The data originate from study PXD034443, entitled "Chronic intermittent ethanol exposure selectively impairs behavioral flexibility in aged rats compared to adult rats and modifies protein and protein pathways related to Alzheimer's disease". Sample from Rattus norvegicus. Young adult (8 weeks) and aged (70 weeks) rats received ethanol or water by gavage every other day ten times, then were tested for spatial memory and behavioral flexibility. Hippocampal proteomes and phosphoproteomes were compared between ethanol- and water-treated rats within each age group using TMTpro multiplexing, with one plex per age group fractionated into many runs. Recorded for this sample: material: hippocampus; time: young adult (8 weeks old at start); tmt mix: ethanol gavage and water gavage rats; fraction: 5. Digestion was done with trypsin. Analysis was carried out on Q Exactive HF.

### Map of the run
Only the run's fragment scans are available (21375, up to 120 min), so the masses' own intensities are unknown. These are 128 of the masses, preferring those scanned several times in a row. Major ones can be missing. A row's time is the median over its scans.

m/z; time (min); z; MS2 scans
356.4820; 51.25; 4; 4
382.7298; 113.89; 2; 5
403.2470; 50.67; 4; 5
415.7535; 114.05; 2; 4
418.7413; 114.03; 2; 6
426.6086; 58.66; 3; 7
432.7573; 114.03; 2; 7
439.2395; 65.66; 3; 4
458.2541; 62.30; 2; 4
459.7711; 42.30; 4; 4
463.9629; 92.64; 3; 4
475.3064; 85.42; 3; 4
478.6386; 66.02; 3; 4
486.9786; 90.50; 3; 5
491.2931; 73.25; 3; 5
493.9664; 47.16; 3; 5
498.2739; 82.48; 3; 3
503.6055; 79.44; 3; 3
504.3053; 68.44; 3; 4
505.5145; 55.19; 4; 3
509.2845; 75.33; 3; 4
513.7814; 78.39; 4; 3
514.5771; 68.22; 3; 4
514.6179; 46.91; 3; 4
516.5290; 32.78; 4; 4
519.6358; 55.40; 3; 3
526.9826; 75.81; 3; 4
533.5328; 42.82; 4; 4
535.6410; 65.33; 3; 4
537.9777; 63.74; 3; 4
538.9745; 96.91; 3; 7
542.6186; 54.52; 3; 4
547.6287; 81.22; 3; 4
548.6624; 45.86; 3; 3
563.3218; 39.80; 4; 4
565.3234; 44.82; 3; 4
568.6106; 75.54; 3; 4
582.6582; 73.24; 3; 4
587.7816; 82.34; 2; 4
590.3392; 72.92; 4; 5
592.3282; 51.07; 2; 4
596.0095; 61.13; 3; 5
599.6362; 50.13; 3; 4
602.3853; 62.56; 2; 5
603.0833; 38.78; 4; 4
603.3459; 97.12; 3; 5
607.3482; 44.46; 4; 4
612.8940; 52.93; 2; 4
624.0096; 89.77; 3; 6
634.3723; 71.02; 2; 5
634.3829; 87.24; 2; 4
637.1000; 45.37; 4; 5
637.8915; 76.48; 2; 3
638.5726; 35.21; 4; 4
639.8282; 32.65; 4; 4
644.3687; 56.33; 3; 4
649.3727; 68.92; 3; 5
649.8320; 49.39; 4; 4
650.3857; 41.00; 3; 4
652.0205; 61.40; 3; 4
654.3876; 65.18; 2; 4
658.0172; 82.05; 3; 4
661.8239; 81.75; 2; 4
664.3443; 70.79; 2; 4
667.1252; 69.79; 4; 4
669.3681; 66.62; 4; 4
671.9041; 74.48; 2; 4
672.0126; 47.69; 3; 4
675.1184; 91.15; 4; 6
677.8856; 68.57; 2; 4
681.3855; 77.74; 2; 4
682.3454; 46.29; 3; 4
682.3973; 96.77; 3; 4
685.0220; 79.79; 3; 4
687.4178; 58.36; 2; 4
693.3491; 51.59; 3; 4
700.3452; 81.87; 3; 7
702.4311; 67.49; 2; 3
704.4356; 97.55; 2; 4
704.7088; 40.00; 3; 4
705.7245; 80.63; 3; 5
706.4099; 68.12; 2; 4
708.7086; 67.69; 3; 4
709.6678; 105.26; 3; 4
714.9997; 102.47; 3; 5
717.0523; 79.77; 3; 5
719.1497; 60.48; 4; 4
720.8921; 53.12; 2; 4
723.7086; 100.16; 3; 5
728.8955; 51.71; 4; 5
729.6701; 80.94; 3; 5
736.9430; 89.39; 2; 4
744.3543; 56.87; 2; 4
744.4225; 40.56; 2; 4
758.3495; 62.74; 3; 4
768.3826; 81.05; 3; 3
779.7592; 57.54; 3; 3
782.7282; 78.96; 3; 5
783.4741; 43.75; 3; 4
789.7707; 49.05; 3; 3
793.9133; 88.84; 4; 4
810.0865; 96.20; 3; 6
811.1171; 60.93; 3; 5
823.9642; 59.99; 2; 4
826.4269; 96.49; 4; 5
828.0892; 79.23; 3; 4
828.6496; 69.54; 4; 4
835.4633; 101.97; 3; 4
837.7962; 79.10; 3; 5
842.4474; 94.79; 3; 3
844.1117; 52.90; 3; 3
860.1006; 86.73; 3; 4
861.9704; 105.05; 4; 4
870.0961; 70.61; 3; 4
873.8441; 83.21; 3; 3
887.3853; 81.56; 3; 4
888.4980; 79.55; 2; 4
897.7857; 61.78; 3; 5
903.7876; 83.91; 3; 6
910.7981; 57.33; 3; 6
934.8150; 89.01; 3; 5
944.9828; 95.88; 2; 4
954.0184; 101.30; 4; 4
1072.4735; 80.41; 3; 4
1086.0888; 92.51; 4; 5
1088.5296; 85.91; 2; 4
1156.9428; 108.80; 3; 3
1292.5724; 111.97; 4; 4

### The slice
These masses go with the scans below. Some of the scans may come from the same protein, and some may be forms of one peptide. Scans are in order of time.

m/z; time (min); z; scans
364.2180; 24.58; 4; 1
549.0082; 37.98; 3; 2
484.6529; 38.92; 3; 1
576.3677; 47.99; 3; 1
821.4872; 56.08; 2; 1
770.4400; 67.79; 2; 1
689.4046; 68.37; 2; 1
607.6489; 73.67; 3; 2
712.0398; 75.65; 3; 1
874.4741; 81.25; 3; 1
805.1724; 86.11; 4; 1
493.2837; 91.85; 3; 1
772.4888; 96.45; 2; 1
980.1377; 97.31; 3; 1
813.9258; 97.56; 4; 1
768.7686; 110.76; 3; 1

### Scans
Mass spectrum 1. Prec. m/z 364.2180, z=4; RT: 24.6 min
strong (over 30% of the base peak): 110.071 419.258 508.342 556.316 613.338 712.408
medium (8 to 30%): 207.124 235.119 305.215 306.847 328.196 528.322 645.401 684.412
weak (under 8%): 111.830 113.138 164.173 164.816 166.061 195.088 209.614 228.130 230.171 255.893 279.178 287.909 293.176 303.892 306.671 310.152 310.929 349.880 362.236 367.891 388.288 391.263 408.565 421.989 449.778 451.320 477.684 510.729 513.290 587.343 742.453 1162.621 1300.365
Assignment: [TMTpro]-GGHGVPHGK[TMTpro]
Posterior probability: 0.99
Source protein: Centrosomal protein 170 (Cep170, A0A0G2K315)
Interpreted peaks: {"imm H": 110.071, "b4": 613.338, "b5": 712.408, "y2": 508.342, "b3": 556.316, "b2": 419.258, "a3": 528.322, "a5": 684.412, "y3": 645.401, "int PH": 235.119, "int PH-CO": 207.124, "intact tag": 305.215, "y4": 742.453, "b1": 362.236, "y1": 451.320, "int GH": 195.088, "a2": 391.263, "y6 2+": 449.778}

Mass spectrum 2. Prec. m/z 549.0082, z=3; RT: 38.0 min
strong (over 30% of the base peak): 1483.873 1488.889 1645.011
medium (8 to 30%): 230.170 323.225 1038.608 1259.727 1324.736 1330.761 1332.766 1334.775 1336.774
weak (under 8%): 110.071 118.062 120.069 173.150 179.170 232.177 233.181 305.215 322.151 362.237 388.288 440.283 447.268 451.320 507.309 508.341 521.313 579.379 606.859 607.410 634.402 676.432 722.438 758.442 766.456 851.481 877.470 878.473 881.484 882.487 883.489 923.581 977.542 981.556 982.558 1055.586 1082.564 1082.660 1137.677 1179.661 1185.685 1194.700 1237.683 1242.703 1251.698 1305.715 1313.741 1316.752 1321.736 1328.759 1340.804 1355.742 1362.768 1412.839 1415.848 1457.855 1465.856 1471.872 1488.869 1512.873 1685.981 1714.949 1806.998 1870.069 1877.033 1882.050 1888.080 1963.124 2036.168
Assignment: [TMTpro]-GK[TMTpro]EDVGK[TMTpro]
Posterior probability: 0.90
Source protein: Protein RER1 (Rer1, Q498C8)
Interpreted peaks: {"parent": 1645.011, "b4": 1038.608, "y3": 607.410, "y2": 508.341, "y1": 451.320, "intact tag": 305.215, "y4": 722.438, "b5": 1137.677, "y5": 851.481, "b6": 1194.700, "b3": 923.581, "b1": 362.237}

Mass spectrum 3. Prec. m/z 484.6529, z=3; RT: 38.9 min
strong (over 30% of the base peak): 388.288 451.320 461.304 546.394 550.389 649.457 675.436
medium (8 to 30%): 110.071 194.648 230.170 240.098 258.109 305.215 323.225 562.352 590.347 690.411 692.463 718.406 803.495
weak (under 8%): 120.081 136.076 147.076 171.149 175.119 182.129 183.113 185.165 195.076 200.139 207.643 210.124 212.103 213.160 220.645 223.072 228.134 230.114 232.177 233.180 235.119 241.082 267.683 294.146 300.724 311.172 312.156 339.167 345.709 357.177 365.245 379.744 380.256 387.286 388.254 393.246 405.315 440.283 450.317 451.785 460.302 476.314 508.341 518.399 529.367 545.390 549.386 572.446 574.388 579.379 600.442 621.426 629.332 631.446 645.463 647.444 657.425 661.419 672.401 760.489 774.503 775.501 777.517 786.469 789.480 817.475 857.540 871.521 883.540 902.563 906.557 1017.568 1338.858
Assignment: LK[TMTpro]EQVVK[TMTpro]
Posterior probability: 0.99
Source protein: Aldo-keto reductase family 1 member B1 (Akr1b1, P07943)
Interpreted peaks: {"y2": 550.389, "y1": 451.320, "b2": 546.394, "b3": 675.436, "y3": 649.457, "intact tag": 305.215, "b4": 803.495, "int EQ-H2O": 240.098, "int K[TMTpro]E": 562.352, "int EQ": 258.109, "int K[TMTpro]EQ": 690.411, "a3": 647.444, "y4-NH3": 760.489, "int QV-CO": 200.139, "b2-NH3": 529.367, "int EQV-H2O": 339.167, "a4": 775.501, "a2": 518.399, "y4": 777.517, "y6-NH3 2+": 661.419, "y6": 1338.858, "int K[TMTpro]EQV": 789.480, "int QV": 228.134, "b3-H2O": 657.425, "int EQV": 357.177, "int K[TMTpro]EQ-H2O": 672.401, "b4-H2O 2+": 393.246, "b5": 902.563, "y5": 906.557, "y3-H2O": 631.446, "b5 2+": 451.785, "b4-NH3": 786.469, "int EQ-CO": 230.114}

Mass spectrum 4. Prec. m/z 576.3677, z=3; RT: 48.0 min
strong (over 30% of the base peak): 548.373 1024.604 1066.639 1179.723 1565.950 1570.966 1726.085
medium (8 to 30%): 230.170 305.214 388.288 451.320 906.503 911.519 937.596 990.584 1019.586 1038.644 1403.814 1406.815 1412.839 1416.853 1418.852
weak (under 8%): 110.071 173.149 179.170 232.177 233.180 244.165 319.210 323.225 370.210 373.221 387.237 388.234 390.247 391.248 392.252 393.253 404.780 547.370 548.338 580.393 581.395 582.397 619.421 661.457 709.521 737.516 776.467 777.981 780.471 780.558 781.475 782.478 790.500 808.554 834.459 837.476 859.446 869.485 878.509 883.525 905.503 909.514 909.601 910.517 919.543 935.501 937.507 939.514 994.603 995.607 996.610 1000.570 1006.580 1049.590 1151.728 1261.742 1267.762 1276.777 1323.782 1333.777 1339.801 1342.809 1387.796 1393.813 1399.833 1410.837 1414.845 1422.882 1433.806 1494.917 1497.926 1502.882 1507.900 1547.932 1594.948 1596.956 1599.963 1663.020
Assignment: [TMTpro]-K[TMTpro]AEEIPK[TMTpro]
Posterior probability: 0.99
Source protein: Centrosomal protein 170 (Cep170, A0A0G2K315)
Interpreted peaks: {"y2": 548.373, "b4": 1066.639, "b5": 1179.723, "a4": 1038.644, "y6": 990.584, "intact tag": 305.214, "b3": 937.596, "y1": 451.320, "b1": 737.516, "y3": 661.457, "a5": 1151.728, "y5": 919.543, "y4": 790.500, "y4-NH3 2+": 387.237, "a1": 709.521, "a3": 909.601, "b2 2+": 404.780, "b6": 1276.777, "b2": 808.554, "a2": 780.558}

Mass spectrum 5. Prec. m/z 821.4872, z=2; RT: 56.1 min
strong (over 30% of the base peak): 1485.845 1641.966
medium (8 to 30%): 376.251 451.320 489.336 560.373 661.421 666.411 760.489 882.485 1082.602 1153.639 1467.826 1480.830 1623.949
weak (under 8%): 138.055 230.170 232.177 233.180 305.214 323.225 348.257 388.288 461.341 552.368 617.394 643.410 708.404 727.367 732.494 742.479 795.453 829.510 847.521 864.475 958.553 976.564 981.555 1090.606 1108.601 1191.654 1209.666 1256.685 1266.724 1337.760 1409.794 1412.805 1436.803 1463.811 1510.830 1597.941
Assignment: [TMTpro]-AIATVSENTK[TMTpro]
Posterior probability: 0.99
Source protein: Rab GTPase-binding effector protein 1 (Rabep1, O35550)
Interpreted peaks: {"parent": 1641.966, "b1": 376.251, "y5": 882.485, "b2": 489.336, "b4": 661.421, "y8": 1153.639, "b3": 560.373, "b5": 760.489, "y1": 451.320, "y7": 1082.602, "y3": 666.411, "y9": 1266.724, "y6": 981.555, "b8": 1090.606, "y2": 552.368, "b5-H2O": 742.479, "intact tag": 305.214, "y4": 795.453, "b7": 976.564, "b6": 847.521, "a1": 348.257, "b9": 1191.654, "b4-H2O": 643.410, "b7-H2O": 958.553, "a2": 461.341, "a5": 732.494, "y5-H2O": 864.475, "b6-H2O": 829.510}

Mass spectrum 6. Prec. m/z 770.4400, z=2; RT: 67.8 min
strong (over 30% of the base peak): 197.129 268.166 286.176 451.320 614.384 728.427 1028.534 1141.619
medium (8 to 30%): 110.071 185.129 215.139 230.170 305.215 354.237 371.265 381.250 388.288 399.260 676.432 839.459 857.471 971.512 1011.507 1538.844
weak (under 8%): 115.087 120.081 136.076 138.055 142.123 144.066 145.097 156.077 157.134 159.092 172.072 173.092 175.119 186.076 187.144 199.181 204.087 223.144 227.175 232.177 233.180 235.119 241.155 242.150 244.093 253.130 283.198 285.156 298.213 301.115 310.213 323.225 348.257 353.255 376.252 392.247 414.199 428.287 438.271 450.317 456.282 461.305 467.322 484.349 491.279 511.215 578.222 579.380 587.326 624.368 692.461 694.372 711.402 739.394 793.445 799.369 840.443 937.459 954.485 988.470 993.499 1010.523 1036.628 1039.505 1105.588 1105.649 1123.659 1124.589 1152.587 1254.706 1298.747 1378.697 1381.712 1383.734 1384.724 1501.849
Assignment: LTALLGNENYK[TMTpro]
Posterior probability: 0.99
Source protein: Kinesin-associated protein 3 (Kifap3, A0A0G2K0P1)
Interpreted peaks: {"b3-H2O": 268.166, "y6": 1028.534, "y1": 451.320, "y3": 728.427, "y2": 614.384, "b3": 286.176, "b2-H2O": 197.129, "y7": 1141.619, "y4": 857.471, "b4": 399.260, "a4": 371.265, "y5": 971.512, "y6-NH3": 1011.507, "intact tag": 305.215, "b2": 215.139, "y4-H2O": 839.459, "b4-H2O": 381.250, "int AL": 185.129, "y7-NH3": 1124.589, "int LL": 227.175, "int TA": 173.092, "int LL-CO": 199.181, "int AL-CO": 157.134, "y3-NH3": 711.402, "a2": 187.144, "y5-NH3": 954.485, "y6-H2O": 1010.523, "imm Y": 136.076, "y4-NH3": 840.443, "int NE": 244.093, "int LGNE": 414.199, "int LGN": 285.156, "y8": 1254.706, "int ALL": 298.213, "int GNE": 301.115, "int GN": 172.072, "int TA-CO": 145.097}

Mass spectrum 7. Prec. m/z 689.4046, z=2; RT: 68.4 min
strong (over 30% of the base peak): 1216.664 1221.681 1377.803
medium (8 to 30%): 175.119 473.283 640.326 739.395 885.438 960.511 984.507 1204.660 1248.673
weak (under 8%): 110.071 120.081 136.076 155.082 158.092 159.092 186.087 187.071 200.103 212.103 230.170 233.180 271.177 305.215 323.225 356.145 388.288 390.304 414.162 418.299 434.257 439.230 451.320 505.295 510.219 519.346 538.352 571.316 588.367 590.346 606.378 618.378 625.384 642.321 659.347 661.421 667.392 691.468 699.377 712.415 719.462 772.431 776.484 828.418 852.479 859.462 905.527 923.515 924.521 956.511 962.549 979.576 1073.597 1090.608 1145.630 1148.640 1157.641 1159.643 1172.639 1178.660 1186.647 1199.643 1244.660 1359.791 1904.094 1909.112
Assignment: [TMTpro]-LTSLGEGQLR
Posterior probability: 0.99
Source protein: Leucine-rich repeat and fibronectin type-III domain-containing protein 3 (Lrfn3, B0BNK7)
Interpreted peaks: {"parent": 1377.803, "y9": 960.511, "y4": 473.283, "y1": 175.119, "b1": 418.299, "intact tag": 305.215, "b6": 905.527, "y8": 859.462, "b4": 719.462, "b3": 606.378, "b5": 776.484, "b8": 1090.608, "a1": 390.304, "y6": 659.347, "b2": 519.346, "y7": 772.431, "b7": 962.549, "y2-NH3": 271.177, "y1-NH3": 158.092, "b3-H2O": 588.367, "y6-NH3": 642.321, "a4": 691.468}

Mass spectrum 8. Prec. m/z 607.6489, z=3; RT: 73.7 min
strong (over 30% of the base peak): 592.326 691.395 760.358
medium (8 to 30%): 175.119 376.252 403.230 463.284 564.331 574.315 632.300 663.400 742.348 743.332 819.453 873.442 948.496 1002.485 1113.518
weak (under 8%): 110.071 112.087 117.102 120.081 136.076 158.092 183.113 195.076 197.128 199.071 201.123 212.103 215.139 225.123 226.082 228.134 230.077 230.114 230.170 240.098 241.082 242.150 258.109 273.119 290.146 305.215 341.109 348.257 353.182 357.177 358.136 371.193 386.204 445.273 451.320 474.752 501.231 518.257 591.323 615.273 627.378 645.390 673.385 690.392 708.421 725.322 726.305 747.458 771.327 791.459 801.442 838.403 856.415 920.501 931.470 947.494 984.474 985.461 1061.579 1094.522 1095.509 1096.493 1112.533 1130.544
Assignment: [TMTpro]-ASEVQELQNDLDR
Posterior probability: 0.99
Source protein: Epidermal growth factor receptor substrate 15-like 1 (Eps15l1, A0A8I6A726)
Interpreted peaks: {"b3": 592.326, "b4": 691.395, "y6": 760.358, "y7": 873.442, "y5": 632.300, "y8": 1002.485, "y1": 175.119, "y6-NH3": 743.332, "b5": 819.453, "y3": 403.230, "b6": 948.496, "a3": 564.331, "b2": 463.284, "b1": 376.252, "y6-H2O": 742.348, "y9-NH3": 1113.518, "b3-H2O": 574.315, "a4": 663.400, "y4": 518.257, "y9": 1130.544, "int QE": 258.109, "y2": 290.146, "b2-H2O": 445.273, "y9-H2O": 1112.533, "y8-H2O": 984.474, "int VQ": 228.134, "y5-NH3": 615.273, "y8-NH3": 985.461, "b6-NH3": 931.470, "int QE-H2O": 240.098, "b4-H2O": 673.385, "y2-NH3": 273.119, "a6": 920.501, "int LQ": 242.150, "y1-NH3": 158.092, "int QE-CO": 230.114, "intact tag": 305.215, "y7-NH3": 856.415, "a5": 791.459, "int QEL-H2O": 353.182, "int ND": 230.077, "b7": 1061.579, "a1": 348.257, "int QND": 358.136, "int QEL": 371.193, "imm R-NH3": 112.087, "y3-NH3": 386.204, "int EVQ": 357.177, "y4-NH3": 501.231, "b5-H2O": 801.442}

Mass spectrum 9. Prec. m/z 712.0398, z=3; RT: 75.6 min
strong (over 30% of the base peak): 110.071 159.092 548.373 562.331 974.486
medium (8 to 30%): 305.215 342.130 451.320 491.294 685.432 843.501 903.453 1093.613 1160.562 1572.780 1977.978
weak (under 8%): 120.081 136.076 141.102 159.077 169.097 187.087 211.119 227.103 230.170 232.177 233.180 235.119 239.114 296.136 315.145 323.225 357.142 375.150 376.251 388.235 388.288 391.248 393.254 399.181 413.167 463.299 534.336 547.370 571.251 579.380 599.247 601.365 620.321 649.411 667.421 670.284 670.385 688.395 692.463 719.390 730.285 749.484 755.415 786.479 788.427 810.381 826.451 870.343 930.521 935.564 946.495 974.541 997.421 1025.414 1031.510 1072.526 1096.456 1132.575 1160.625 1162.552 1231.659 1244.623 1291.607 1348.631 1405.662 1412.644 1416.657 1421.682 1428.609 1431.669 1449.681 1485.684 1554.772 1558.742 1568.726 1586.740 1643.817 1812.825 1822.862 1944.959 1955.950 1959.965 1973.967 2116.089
Assignment: [TMTpro]-WAPEDAWMGTHPK[TMTpro]
Posterior probability: 0.99
Source protein: tRNA-splicing endonuclease subunit SEN15 (Tsen15, A6ICT4)
Interpreted peaks: {"y2": 548.373, "b6": 974.486, "imm H": 110.071, "b2": 562.331, "imm W": 159.092, "b5": 903.453, "y1": 451.320, "b1": 491.294, "y5": 843.501, "y11": 1572.780, "b7": 1160.562, "y3": 685.432, "int PED": 342.130, "intact tag": 305.215, "a7": 1132.575, "b9": 1348.631, "a1": 463.299, "y12": 1643.817, "b10": 1449.681, "b4": 788.427, "y3-H2O": 667.421, "int APED": 413.167, "b10-H2O": 1431.669, "b8": 1291.607, "y8": 1231.659, "y6": 974.541, "y4": 786.479, "b11": 1586.740, "int TH": 239.114, "int AP": 169.097, "a6": 946.495, "int WMG": 375.150, "int PEDAW": 599.247, "int GTH": 296.136, "b11-H2O": 1568.726, "a2": 534.336, "int HP": 235.119, "a10": 1421.682, "int GT": 159.077, "a11": 1558.742, "int PE": 227.103, "y7": 1160.625, "y11-H2O": 1554.772, "int TH-CO": 211.119, "int PEDAWM": 730.285, "int AP-CO": 141.102}
Probably mixed in: [TMTpro]-APQSIELPAVAGHTLTAR (3+), giving b3 601.365, b4 688.395, y7 755.415, y8 826.451, b6 930.521, y11 1093.613

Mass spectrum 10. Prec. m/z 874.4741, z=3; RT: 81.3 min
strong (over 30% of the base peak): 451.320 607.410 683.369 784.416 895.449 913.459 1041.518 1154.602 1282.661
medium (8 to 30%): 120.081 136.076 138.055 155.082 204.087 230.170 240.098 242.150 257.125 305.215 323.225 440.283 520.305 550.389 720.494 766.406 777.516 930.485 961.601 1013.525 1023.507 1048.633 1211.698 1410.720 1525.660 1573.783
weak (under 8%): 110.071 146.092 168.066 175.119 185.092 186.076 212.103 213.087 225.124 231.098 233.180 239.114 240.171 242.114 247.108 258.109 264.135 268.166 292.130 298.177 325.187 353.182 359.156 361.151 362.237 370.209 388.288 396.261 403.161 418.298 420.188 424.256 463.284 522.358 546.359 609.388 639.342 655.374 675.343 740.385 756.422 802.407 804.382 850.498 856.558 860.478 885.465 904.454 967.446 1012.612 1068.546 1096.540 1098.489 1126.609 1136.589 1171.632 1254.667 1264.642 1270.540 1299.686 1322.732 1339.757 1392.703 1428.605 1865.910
Assignment: [TMTpro]-GTGYTEQLQQYSSPGLGVK[TMTpro]
Posterior probability: 0.99
Source protein: Ephrin type-B receptor 6 (Ephb6, P0C0K7)
Interpreted peaks: {"b7": 1041.518, "b8": 1154.602, "y1": 451.320, "y3": 607.410, "b6": 913.459, "b5": 784.416, "b4": 683.369, "b9": 1282.661, "b6-H2O": 895.449, "b5-H2O": 766.406, "b10": 1410.720, "imm Y": 136.076, "y7": 961.601, "y8": 1048.633, "y5": 777.516, "y2": 550.389, "y4": 720.494, "b11": 1573.783, "b7-H2O": 1023.507, "int PG": 155.082, "int EQ-H2O": 240.098, "y9": 1211.698, "a7": 1013.525, "int QL": 242.150, "b3": 520.305, "int QQ": 257.125, "intact tag": 305.215, "int EQ": 258.109, "a8": 1126.609, "int QLQ": 370.209, "a4": 655.374, "int PGLG": 325.187, "b8-H2O": 1136.589, "int TEQ": 359.156, "b2": 463.284, "a6": 885.465, "int PGL": 268.166, "int QY": 292.130, "b10-H2O": 1392.703, "int QY-CO": 264.135, "int TE": 231.098, "b1": 362.237, "b9-H2O": 1264.642, "a9": 1254.667, "y10": 1339.757, "int TE-H2O": 213.087, "int PGLGV": 424.256, "int SPG": 242.114, "a5": 756.422, "y10-NH3": 1322.732, "int QQY": 420.188, "int SP": 185.092}

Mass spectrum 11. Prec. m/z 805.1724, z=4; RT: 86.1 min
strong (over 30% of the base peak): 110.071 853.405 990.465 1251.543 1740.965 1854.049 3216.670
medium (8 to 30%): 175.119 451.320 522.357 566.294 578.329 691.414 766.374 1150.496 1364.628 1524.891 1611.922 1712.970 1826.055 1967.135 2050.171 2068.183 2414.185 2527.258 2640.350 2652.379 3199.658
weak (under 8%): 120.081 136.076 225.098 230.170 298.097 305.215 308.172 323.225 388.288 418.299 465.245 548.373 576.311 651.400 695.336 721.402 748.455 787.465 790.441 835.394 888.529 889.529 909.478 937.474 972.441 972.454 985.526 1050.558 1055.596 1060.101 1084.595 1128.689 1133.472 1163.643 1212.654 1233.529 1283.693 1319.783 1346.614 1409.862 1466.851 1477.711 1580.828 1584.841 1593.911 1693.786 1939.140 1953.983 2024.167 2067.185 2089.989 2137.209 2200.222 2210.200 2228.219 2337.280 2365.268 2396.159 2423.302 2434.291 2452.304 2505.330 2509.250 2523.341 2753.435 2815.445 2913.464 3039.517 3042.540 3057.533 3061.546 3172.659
Assignment: [TMTpro]-C[Carbamidomethyl]LILPARPALDSELLTC[Carbamidomethyl]HSAEYVER
Posterior probability: 0.99
Source protein: Protein deacetylase HDAC6 (Hdac6, A0A8I6GM68)
Interpreted peaks: {"b13": 1740.965, "b14": 1854.049, "y7": 853.405, "y8": 990.465, "imm H": 110.071, "y10": 1251.543, "y9": 1150.496, "b11": 1524.891, "b15": 1967.135, "y6": 766.374, "a13": 1712.970, "b3": 691.414, "b16": 2068.183, "b16-H2O": 2050.171, "y21": 2414.185, "y1": 175.119, "b12": 1611.922, "y11": 1364.628, "a14": 1826.055, "b21": 2652.379, "b2": 578.329, "y22": 2527.258, "y4": 566.294, "y23": 2640.350, "y24": 2753.435, "y5": 695.336, "a17": 2200.222, "b17": 2228.219, "b19": 2452.304, "b7": 1128.689, "b1": 465.245, "intact tag": 305.215, "y8-H2O": 972.454, "y12": 1477.711, "y10-H2O": 1233.529, "b17-H2O": 2210.200, "b12-H2O": 1593.911, "y9-NH3": 1133.472, "y21-H2O": 2396.159, "b20-H2O": 2505.330, "y18": 2089.989, "b22": 2815.445, "b19-H2O": 2434.291, "a15": 1939.140, "imm Y": 136.076, "int C[Carbamidomethyl]H": 298.097, "b10": 1409.862, "b18": 2365.268, "int HS": 225.098, "b20": 2523.341, "y14": 1693.786, "y7-H2O": 835.394, "y11-H2O": 1346.614, "y22-H2O": 2509.250, "a18": 2337.280}

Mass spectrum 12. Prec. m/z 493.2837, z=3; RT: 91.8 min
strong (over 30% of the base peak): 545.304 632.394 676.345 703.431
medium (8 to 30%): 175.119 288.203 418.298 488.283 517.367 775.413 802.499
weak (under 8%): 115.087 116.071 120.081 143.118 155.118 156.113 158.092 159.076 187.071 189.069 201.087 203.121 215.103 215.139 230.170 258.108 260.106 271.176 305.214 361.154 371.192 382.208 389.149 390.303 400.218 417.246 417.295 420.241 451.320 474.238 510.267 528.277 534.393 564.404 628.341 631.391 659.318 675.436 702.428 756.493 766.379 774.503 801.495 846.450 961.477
Assignment: [TMTpro]-LVDAVMGAEIR
Posterior probability: 0.99
Source protein: Protein deacetylase HDAC6 (Hdac6, A0A8I6GM68)
Interpreted peaks: {"b3": 632.394, "b4": 703.431, "y6": 676.345, "y5": 545.304, "b1": 418.298, "y2": 288.203, "b5": 802.499, "y1": 175.119, "b2": 517.367, "y4": 488.283, "y7": 775.413, "a4": 675.436, "y2-NH3": 271.176, "int GAE": 258.108, "a1": 390.303, "a5": 774.503, "int MGAE": 389.149, "y1-NH3": 158.092, "intact tag": 305.214, "y3": 417.246, "int MGA": 260.106, "int MG": 189.069, "y6-NH3": 659.318, "y5-NH3": 528.277, "int VD": 215.103, "y8": 846.450, "int AE": 201.087, "y9": 961.477, "int GAEI": 371.192, "y3-NH3": 400.218, "int DA-CO": 159.076, "int DA": 187.071}

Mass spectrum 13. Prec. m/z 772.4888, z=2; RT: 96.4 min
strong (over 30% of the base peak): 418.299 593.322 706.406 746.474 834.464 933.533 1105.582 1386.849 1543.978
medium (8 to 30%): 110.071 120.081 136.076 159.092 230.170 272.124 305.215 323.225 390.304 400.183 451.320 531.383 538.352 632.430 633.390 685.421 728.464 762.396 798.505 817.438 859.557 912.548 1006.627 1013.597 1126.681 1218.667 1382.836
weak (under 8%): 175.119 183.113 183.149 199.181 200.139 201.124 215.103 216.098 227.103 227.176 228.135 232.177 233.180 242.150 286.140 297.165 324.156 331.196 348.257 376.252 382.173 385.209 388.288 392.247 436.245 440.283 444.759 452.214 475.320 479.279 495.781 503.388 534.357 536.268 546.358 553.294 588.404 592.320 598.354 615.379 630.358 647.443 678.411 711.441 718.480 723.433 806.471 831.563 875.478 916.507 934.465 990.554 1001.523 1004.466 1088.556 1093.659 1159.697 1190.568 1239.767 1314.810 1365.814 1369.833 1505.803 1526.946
Assignment: [TMTpro]-LITNIFSK[TMTpro]
Posterior probability: 0.99
Source protein: Poly [ADP-ribose] polymerase (Parp3, A0A8I5ZLL0)
Interpreted peaks: {"parent": 1543.978, "b4": 746.474, "b1": 418.299, "y1": 451.320, "y3": 685.421, "b5": 859.557, "b2": 531.383, "intact tag": 305.215, "imm F": 120.081, "y6": 1013.597, "y2": 538.352, "a1": 390.304, "y7": 1126.681, "b6": 1006.627, "b4-H2O": 728.464, "b3": 632.430, "y5": 912.548, "y4": 798.505, "b7": 1093.659, "a5": 831.563, "a4": 718.480, "a2": 503.388}

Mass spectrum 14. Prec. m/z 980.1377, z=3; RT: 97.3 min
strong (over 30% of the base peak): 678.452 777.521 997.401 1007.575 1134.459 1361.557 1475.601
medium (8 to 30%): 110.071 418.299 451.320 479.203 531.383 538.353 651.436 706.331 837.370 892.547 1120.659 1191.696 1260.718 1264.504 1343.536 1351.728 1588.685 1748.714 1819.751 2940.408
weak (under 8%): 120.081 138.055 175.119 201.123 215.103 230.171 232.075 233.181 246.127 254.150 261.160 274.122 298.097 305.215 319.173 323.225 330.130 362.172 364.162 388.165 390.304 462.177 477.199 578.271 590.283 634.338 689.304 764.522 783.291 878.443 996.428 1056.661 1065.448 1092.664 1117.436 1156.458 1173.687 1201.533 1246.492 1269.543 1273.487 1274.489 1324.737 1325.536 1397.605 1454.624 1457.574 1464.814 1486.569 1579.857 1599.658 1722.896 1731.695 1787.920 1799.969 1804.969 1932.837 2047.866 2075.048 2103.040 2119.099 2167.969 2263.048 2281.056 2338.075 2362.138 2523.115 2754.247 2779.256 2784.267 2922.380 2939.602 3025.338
Assignment: [TMTpro]-ILFVDDIAC[Carbamidomethyl]INPEHC[Carbamidomethyl]MQVC[Carbamidomethyl]GSR
Posterior probability: 0.99
Source protein: Sodium/myo-inositol cotransporter (Slc5a3, A0A8I6GM79)
Interpreted peaks: {"b6": 1007.575, "y9": 1134.459, "b3": 678.452, "y8": 997.401, "b4": 777.521, "b8": 1191.696, "b7": 1120.659, "b2": 531.383, "b1": 418.299, "y7": 837.370, "b5": 892.547, "imm H": 110.071, "y4": 479.203, "b9": 1351.728, "y11-NH3": 1343.536, "y6": 706.331, "y5": 578.271, "int VDD": 330.130, "imm F": 120.081, "a1": 390.304, "intact tag": 305.215, "y12-NH3": 1457.574, "y1": 175.119, "int FVDD": 477.199, "y3": 319.173, "a7": 1092.664, "int C[Carbamidomethyl]I-CO": 246.127, "int AC[Carbamidomethyl]": 232.075, "b13-NH3": 1787.920, "int C[Carbamidomethyl]IN": 388.165, "y9-NH3": 1117.436, "int PEHC[Carbamidomethyl]MQ": 783.291, "y4-NH3": 462.177, "b10": 1464.814, "int PEH": 364.162, "int C[Carbamidomethyl]I": 274.122, "int VD": 215.103, "int HC[Carbamidomethyl]": 298.097, "int FVD": 362.172, "b8-H2O": 1173.687, "int LF": 261.160, "y6-NH3": 689.304}

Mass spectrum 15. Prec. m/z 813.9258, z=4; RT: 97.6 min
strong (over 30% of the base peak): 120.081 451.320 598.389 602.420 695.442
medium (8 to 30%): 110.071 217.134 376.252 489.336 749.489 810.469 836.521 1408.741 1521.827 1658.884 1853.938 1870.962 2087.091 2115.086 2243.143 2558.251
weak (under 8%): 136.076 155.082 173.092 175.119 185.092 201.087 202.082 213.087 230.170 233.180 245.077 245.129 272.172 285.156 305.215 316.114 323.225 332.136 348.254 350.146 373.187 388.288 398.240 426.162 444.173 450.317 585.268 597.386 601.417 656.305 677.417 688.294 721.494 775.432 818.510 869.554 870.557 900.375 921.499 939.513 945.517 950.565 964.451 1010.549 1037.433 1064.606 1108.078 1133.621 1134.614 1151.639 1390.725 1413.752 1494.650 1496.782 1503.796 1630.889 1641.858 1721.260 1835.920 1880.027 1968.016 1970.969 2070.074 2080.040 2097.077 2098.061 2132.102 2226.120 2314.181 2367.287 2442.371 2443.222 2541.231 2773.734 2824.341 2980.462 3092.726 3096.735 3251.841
Assignment: [TMTpro]-ALLFSNNSQELHPDPFQAEDPFK[TMTpro]
Posterior probability: 0.99
Source protein: Epidermal growth factor receptor substrate 15-like 1 (Eps15l1, A0A8I6A726)
Interpreted peaks: {"y3": 695.442, "y1": 451.320, "b3": 602.420, "y2": 598.389, "imm F": 120.081, "b14": 1870.962, "b4": 749.489, "b16": 2115.086, "y4": 810.469, "b2": 489.336, "b12": 1658.884, "imm H": 110.071, "int PF-CO": 217.134, "b17": 2243.143, "b10": 1408.741, "a16": 2087.091, "b14-NH3": 1853.938, "b20": 2558.251, "b5": 836.521, "b1": 376.252, "b11": 1521.827, "b8": 1151.639, "b7": 1064.606, "b16-NH3": 2098.061, "b6": 950.565, "b19": 2443.222, "a12": 1630.889, "intact tag": 305.215, "int PFQ": 373.187, "b18": 2314.181, "int PF": 245.129, "b5-H2O": 818.510, "int PFQAED": 688.294, "b17-NH3": 2226.120, "int PD-CO": 185.092, "b12-NH3": 1641.858, "int PD": 213.087, "a1": 348.254, "y6": 1010.549, "int AE": 201.087, "b10-H2O": 1390.725, "y5": 939.513, "int PDPFQ": 585.268, "b15": 1968.016, "b8-NH3": 1134.614, "b20-NH3": 2541.231, "a4": 721.494, "int AED": 316.114, "int SN": 202.082, "int PDPFQA": 656.305, "int ED": 245.077, "int HPD": 350.146, "int AE-CO": 173.092, "b8-H2O": 1133.621, "int QAED": 444.173, "b16-H2O": 2097.077, "y5-H2O": 921.499}

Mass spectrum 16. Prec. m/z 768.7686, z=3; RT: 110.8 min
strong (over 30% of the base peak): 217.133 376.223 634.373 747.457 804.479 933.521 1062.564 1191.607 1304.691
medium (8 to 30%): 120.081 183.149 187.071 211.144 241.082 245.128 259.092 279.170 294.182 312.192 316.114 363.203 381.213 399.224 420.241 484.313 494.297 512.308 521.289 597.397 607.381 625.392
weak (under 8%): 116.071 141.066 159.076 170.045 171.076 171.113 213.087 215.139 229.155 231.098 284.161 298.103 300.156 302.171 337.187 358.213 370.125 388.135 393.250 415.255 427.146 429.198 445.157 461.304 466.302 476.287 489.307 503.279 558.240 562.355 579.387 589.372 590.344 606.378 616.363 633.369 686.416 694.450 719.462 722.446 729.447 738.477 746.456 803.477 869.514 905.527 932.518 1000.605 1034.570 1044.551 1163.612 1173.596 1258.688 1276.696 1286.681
Assignment: [TMTpro]-DTLLGEEELPLTSLLPFL
Posterior probability: 0.99
Source protein: C2 calcium-dependent domain containing 4C (C2cd4c, A0ABK0LDH7)
Interpreted peaks: {"b4": 747.457, "b8": 1191.607, "b3": 634.373, "b9": 1304.691, "b5": 804.479, "b6": 933.521, "y3": 376.223, "int PF-CO": 217.133, "b7": 1062.564, "int PF": 245.128, "int EE": 259.092, "int GE": 187.071, "y2": 279.170, "int PLT": 312.192, "int LP": 211.144, "int PLTSL": 512.308, "int PLTSLL": 625.392, "b2": 521.289, "int LP-CO": 183.149, "int PLT-H2O": 294.182, "imm F": 120.081, "int GEE": 316.114, "int EE-H2O": 241.082, "int PLTS": 399.224, "b1": 420.241, "a8": 1163.612, "a3": 606.378, "b9-H2O": 1286.681, "a9": 1276.696, "a4": 719.462, "a6": 905.527, "int GEEE": 445.157, "int LTS-H2O": 284.161, "b8-H2O": 1173.596, "b3-H2O": 616.363, "y4": 489.307, "int LGE": 300.156, "int GE-CO": 159.076, "int LTS": 302.171, "int LGEE": 429.198, "a7": 1034.570, "int LTSL": 415.255, "int EE-CO": 231.098, "int GEE-H2O": 298.103, "int TL": 215.139, "y3-H2O": 358.213, "b7-H2O": 1044.551, "int EEE": 388.135, "int EEE-H2O": 370.125, "int LG": 171.113, "y9": 1000.605, "b4-H2O": 729.447, "b2-H2O": 503.279}

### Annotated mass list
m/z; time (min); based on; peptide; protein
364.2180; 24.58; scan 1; [TMTpro]-GGHGVPHGK[TMTpro]; Cep170
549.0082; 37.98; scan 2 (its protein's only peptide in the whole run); [TMTpro]-GK[TMTpro]EDVGK[TMTpro]; Rer1 (rests on one peptide)
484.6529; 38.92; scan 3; LK[TMTpro]EQVVK[TMTpro]; Akr1b1
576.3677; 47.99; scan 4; [TMTpro]-K[TMTpro]AEEIPK[TMTpro]; Cep170
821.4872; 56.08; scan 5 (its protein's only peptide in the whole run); [TMTpro]-AIATVSENTK[TMTpro]; Rabep1 (rests on one peptide)
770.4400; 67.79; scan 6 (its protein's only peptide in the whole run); LTALLGNENYK[TMTpro]; Kifap3 (rests on one peptide)
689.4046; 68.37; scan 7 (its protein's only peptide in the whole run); [TMTpro]-LTSLGEGQLR; Lrfn3 (rests on one peptide)
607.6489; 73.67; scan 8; [TMTpro]-ASEVQELQNDLDR; Eps15l1
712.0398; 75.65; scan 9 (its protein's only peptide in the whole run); [TMTpro]-WAPEDAWMGTHPK[TMTpro]; Tsen15 (rests on one peptide)
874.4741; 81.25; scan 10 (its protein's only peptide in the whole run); [TMTpro]-GTGYTEQLQQYSSPGLGVK[TMTpro]; Ephb6 (rests on one peptide)
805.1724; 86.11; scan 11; [TMTpro]-C[Carbamidomethyl]LILPARPALDSELLTC[Carbamidomethyl]HSAEYVER; Hdac6
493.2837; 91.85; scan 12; [TMTpro]-LVDAVMGAEIR; Hdac6
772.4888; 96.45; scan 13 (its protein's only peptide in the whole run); [TMTpro]-LITNIFSK[TMTpro]; Parp3 (rests on one peptide)
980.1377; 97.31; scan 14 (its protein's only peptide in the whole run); [TMTpro]-ILFVDDIAC[Carbamidomethyl]INPEHC[Carbamidomethyl]MQVC[Carbamidomethyl]GSR; Slc5a3 (rests on one peptide)
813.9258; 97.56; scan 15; [TMTpro]-ALLFSNNSQELHPDPFQAEDPFK[TMTpro]; Eps15l1
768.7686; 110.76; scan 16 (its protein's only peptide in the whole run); [TMTpro]-DTLLGEEELPLTSLLPFL; C2cd4c (rests on one peptide)

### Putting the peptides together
- Scans 1 and 4: 2 peptides of Centrosomal protein 170 (Cep170, A0A0G2K315). These scans cover residues 491-499 and 865-871 of its 1650 residues.
- Scans 8 and 15: 2 peptides of Epidermal growth factor receptor substrate 15-like 1 (Eps15l1, A0A8I6A726). These scans cover residues 418-430 and 605-627 of its 925 residues.
- Scans 11 and 12: 2 peptides of Protein deacetylase HDAC6 (Hdac6, A0A8I6GM68). These scans cover residues 193-203 and 553-577 of its 1183 residues.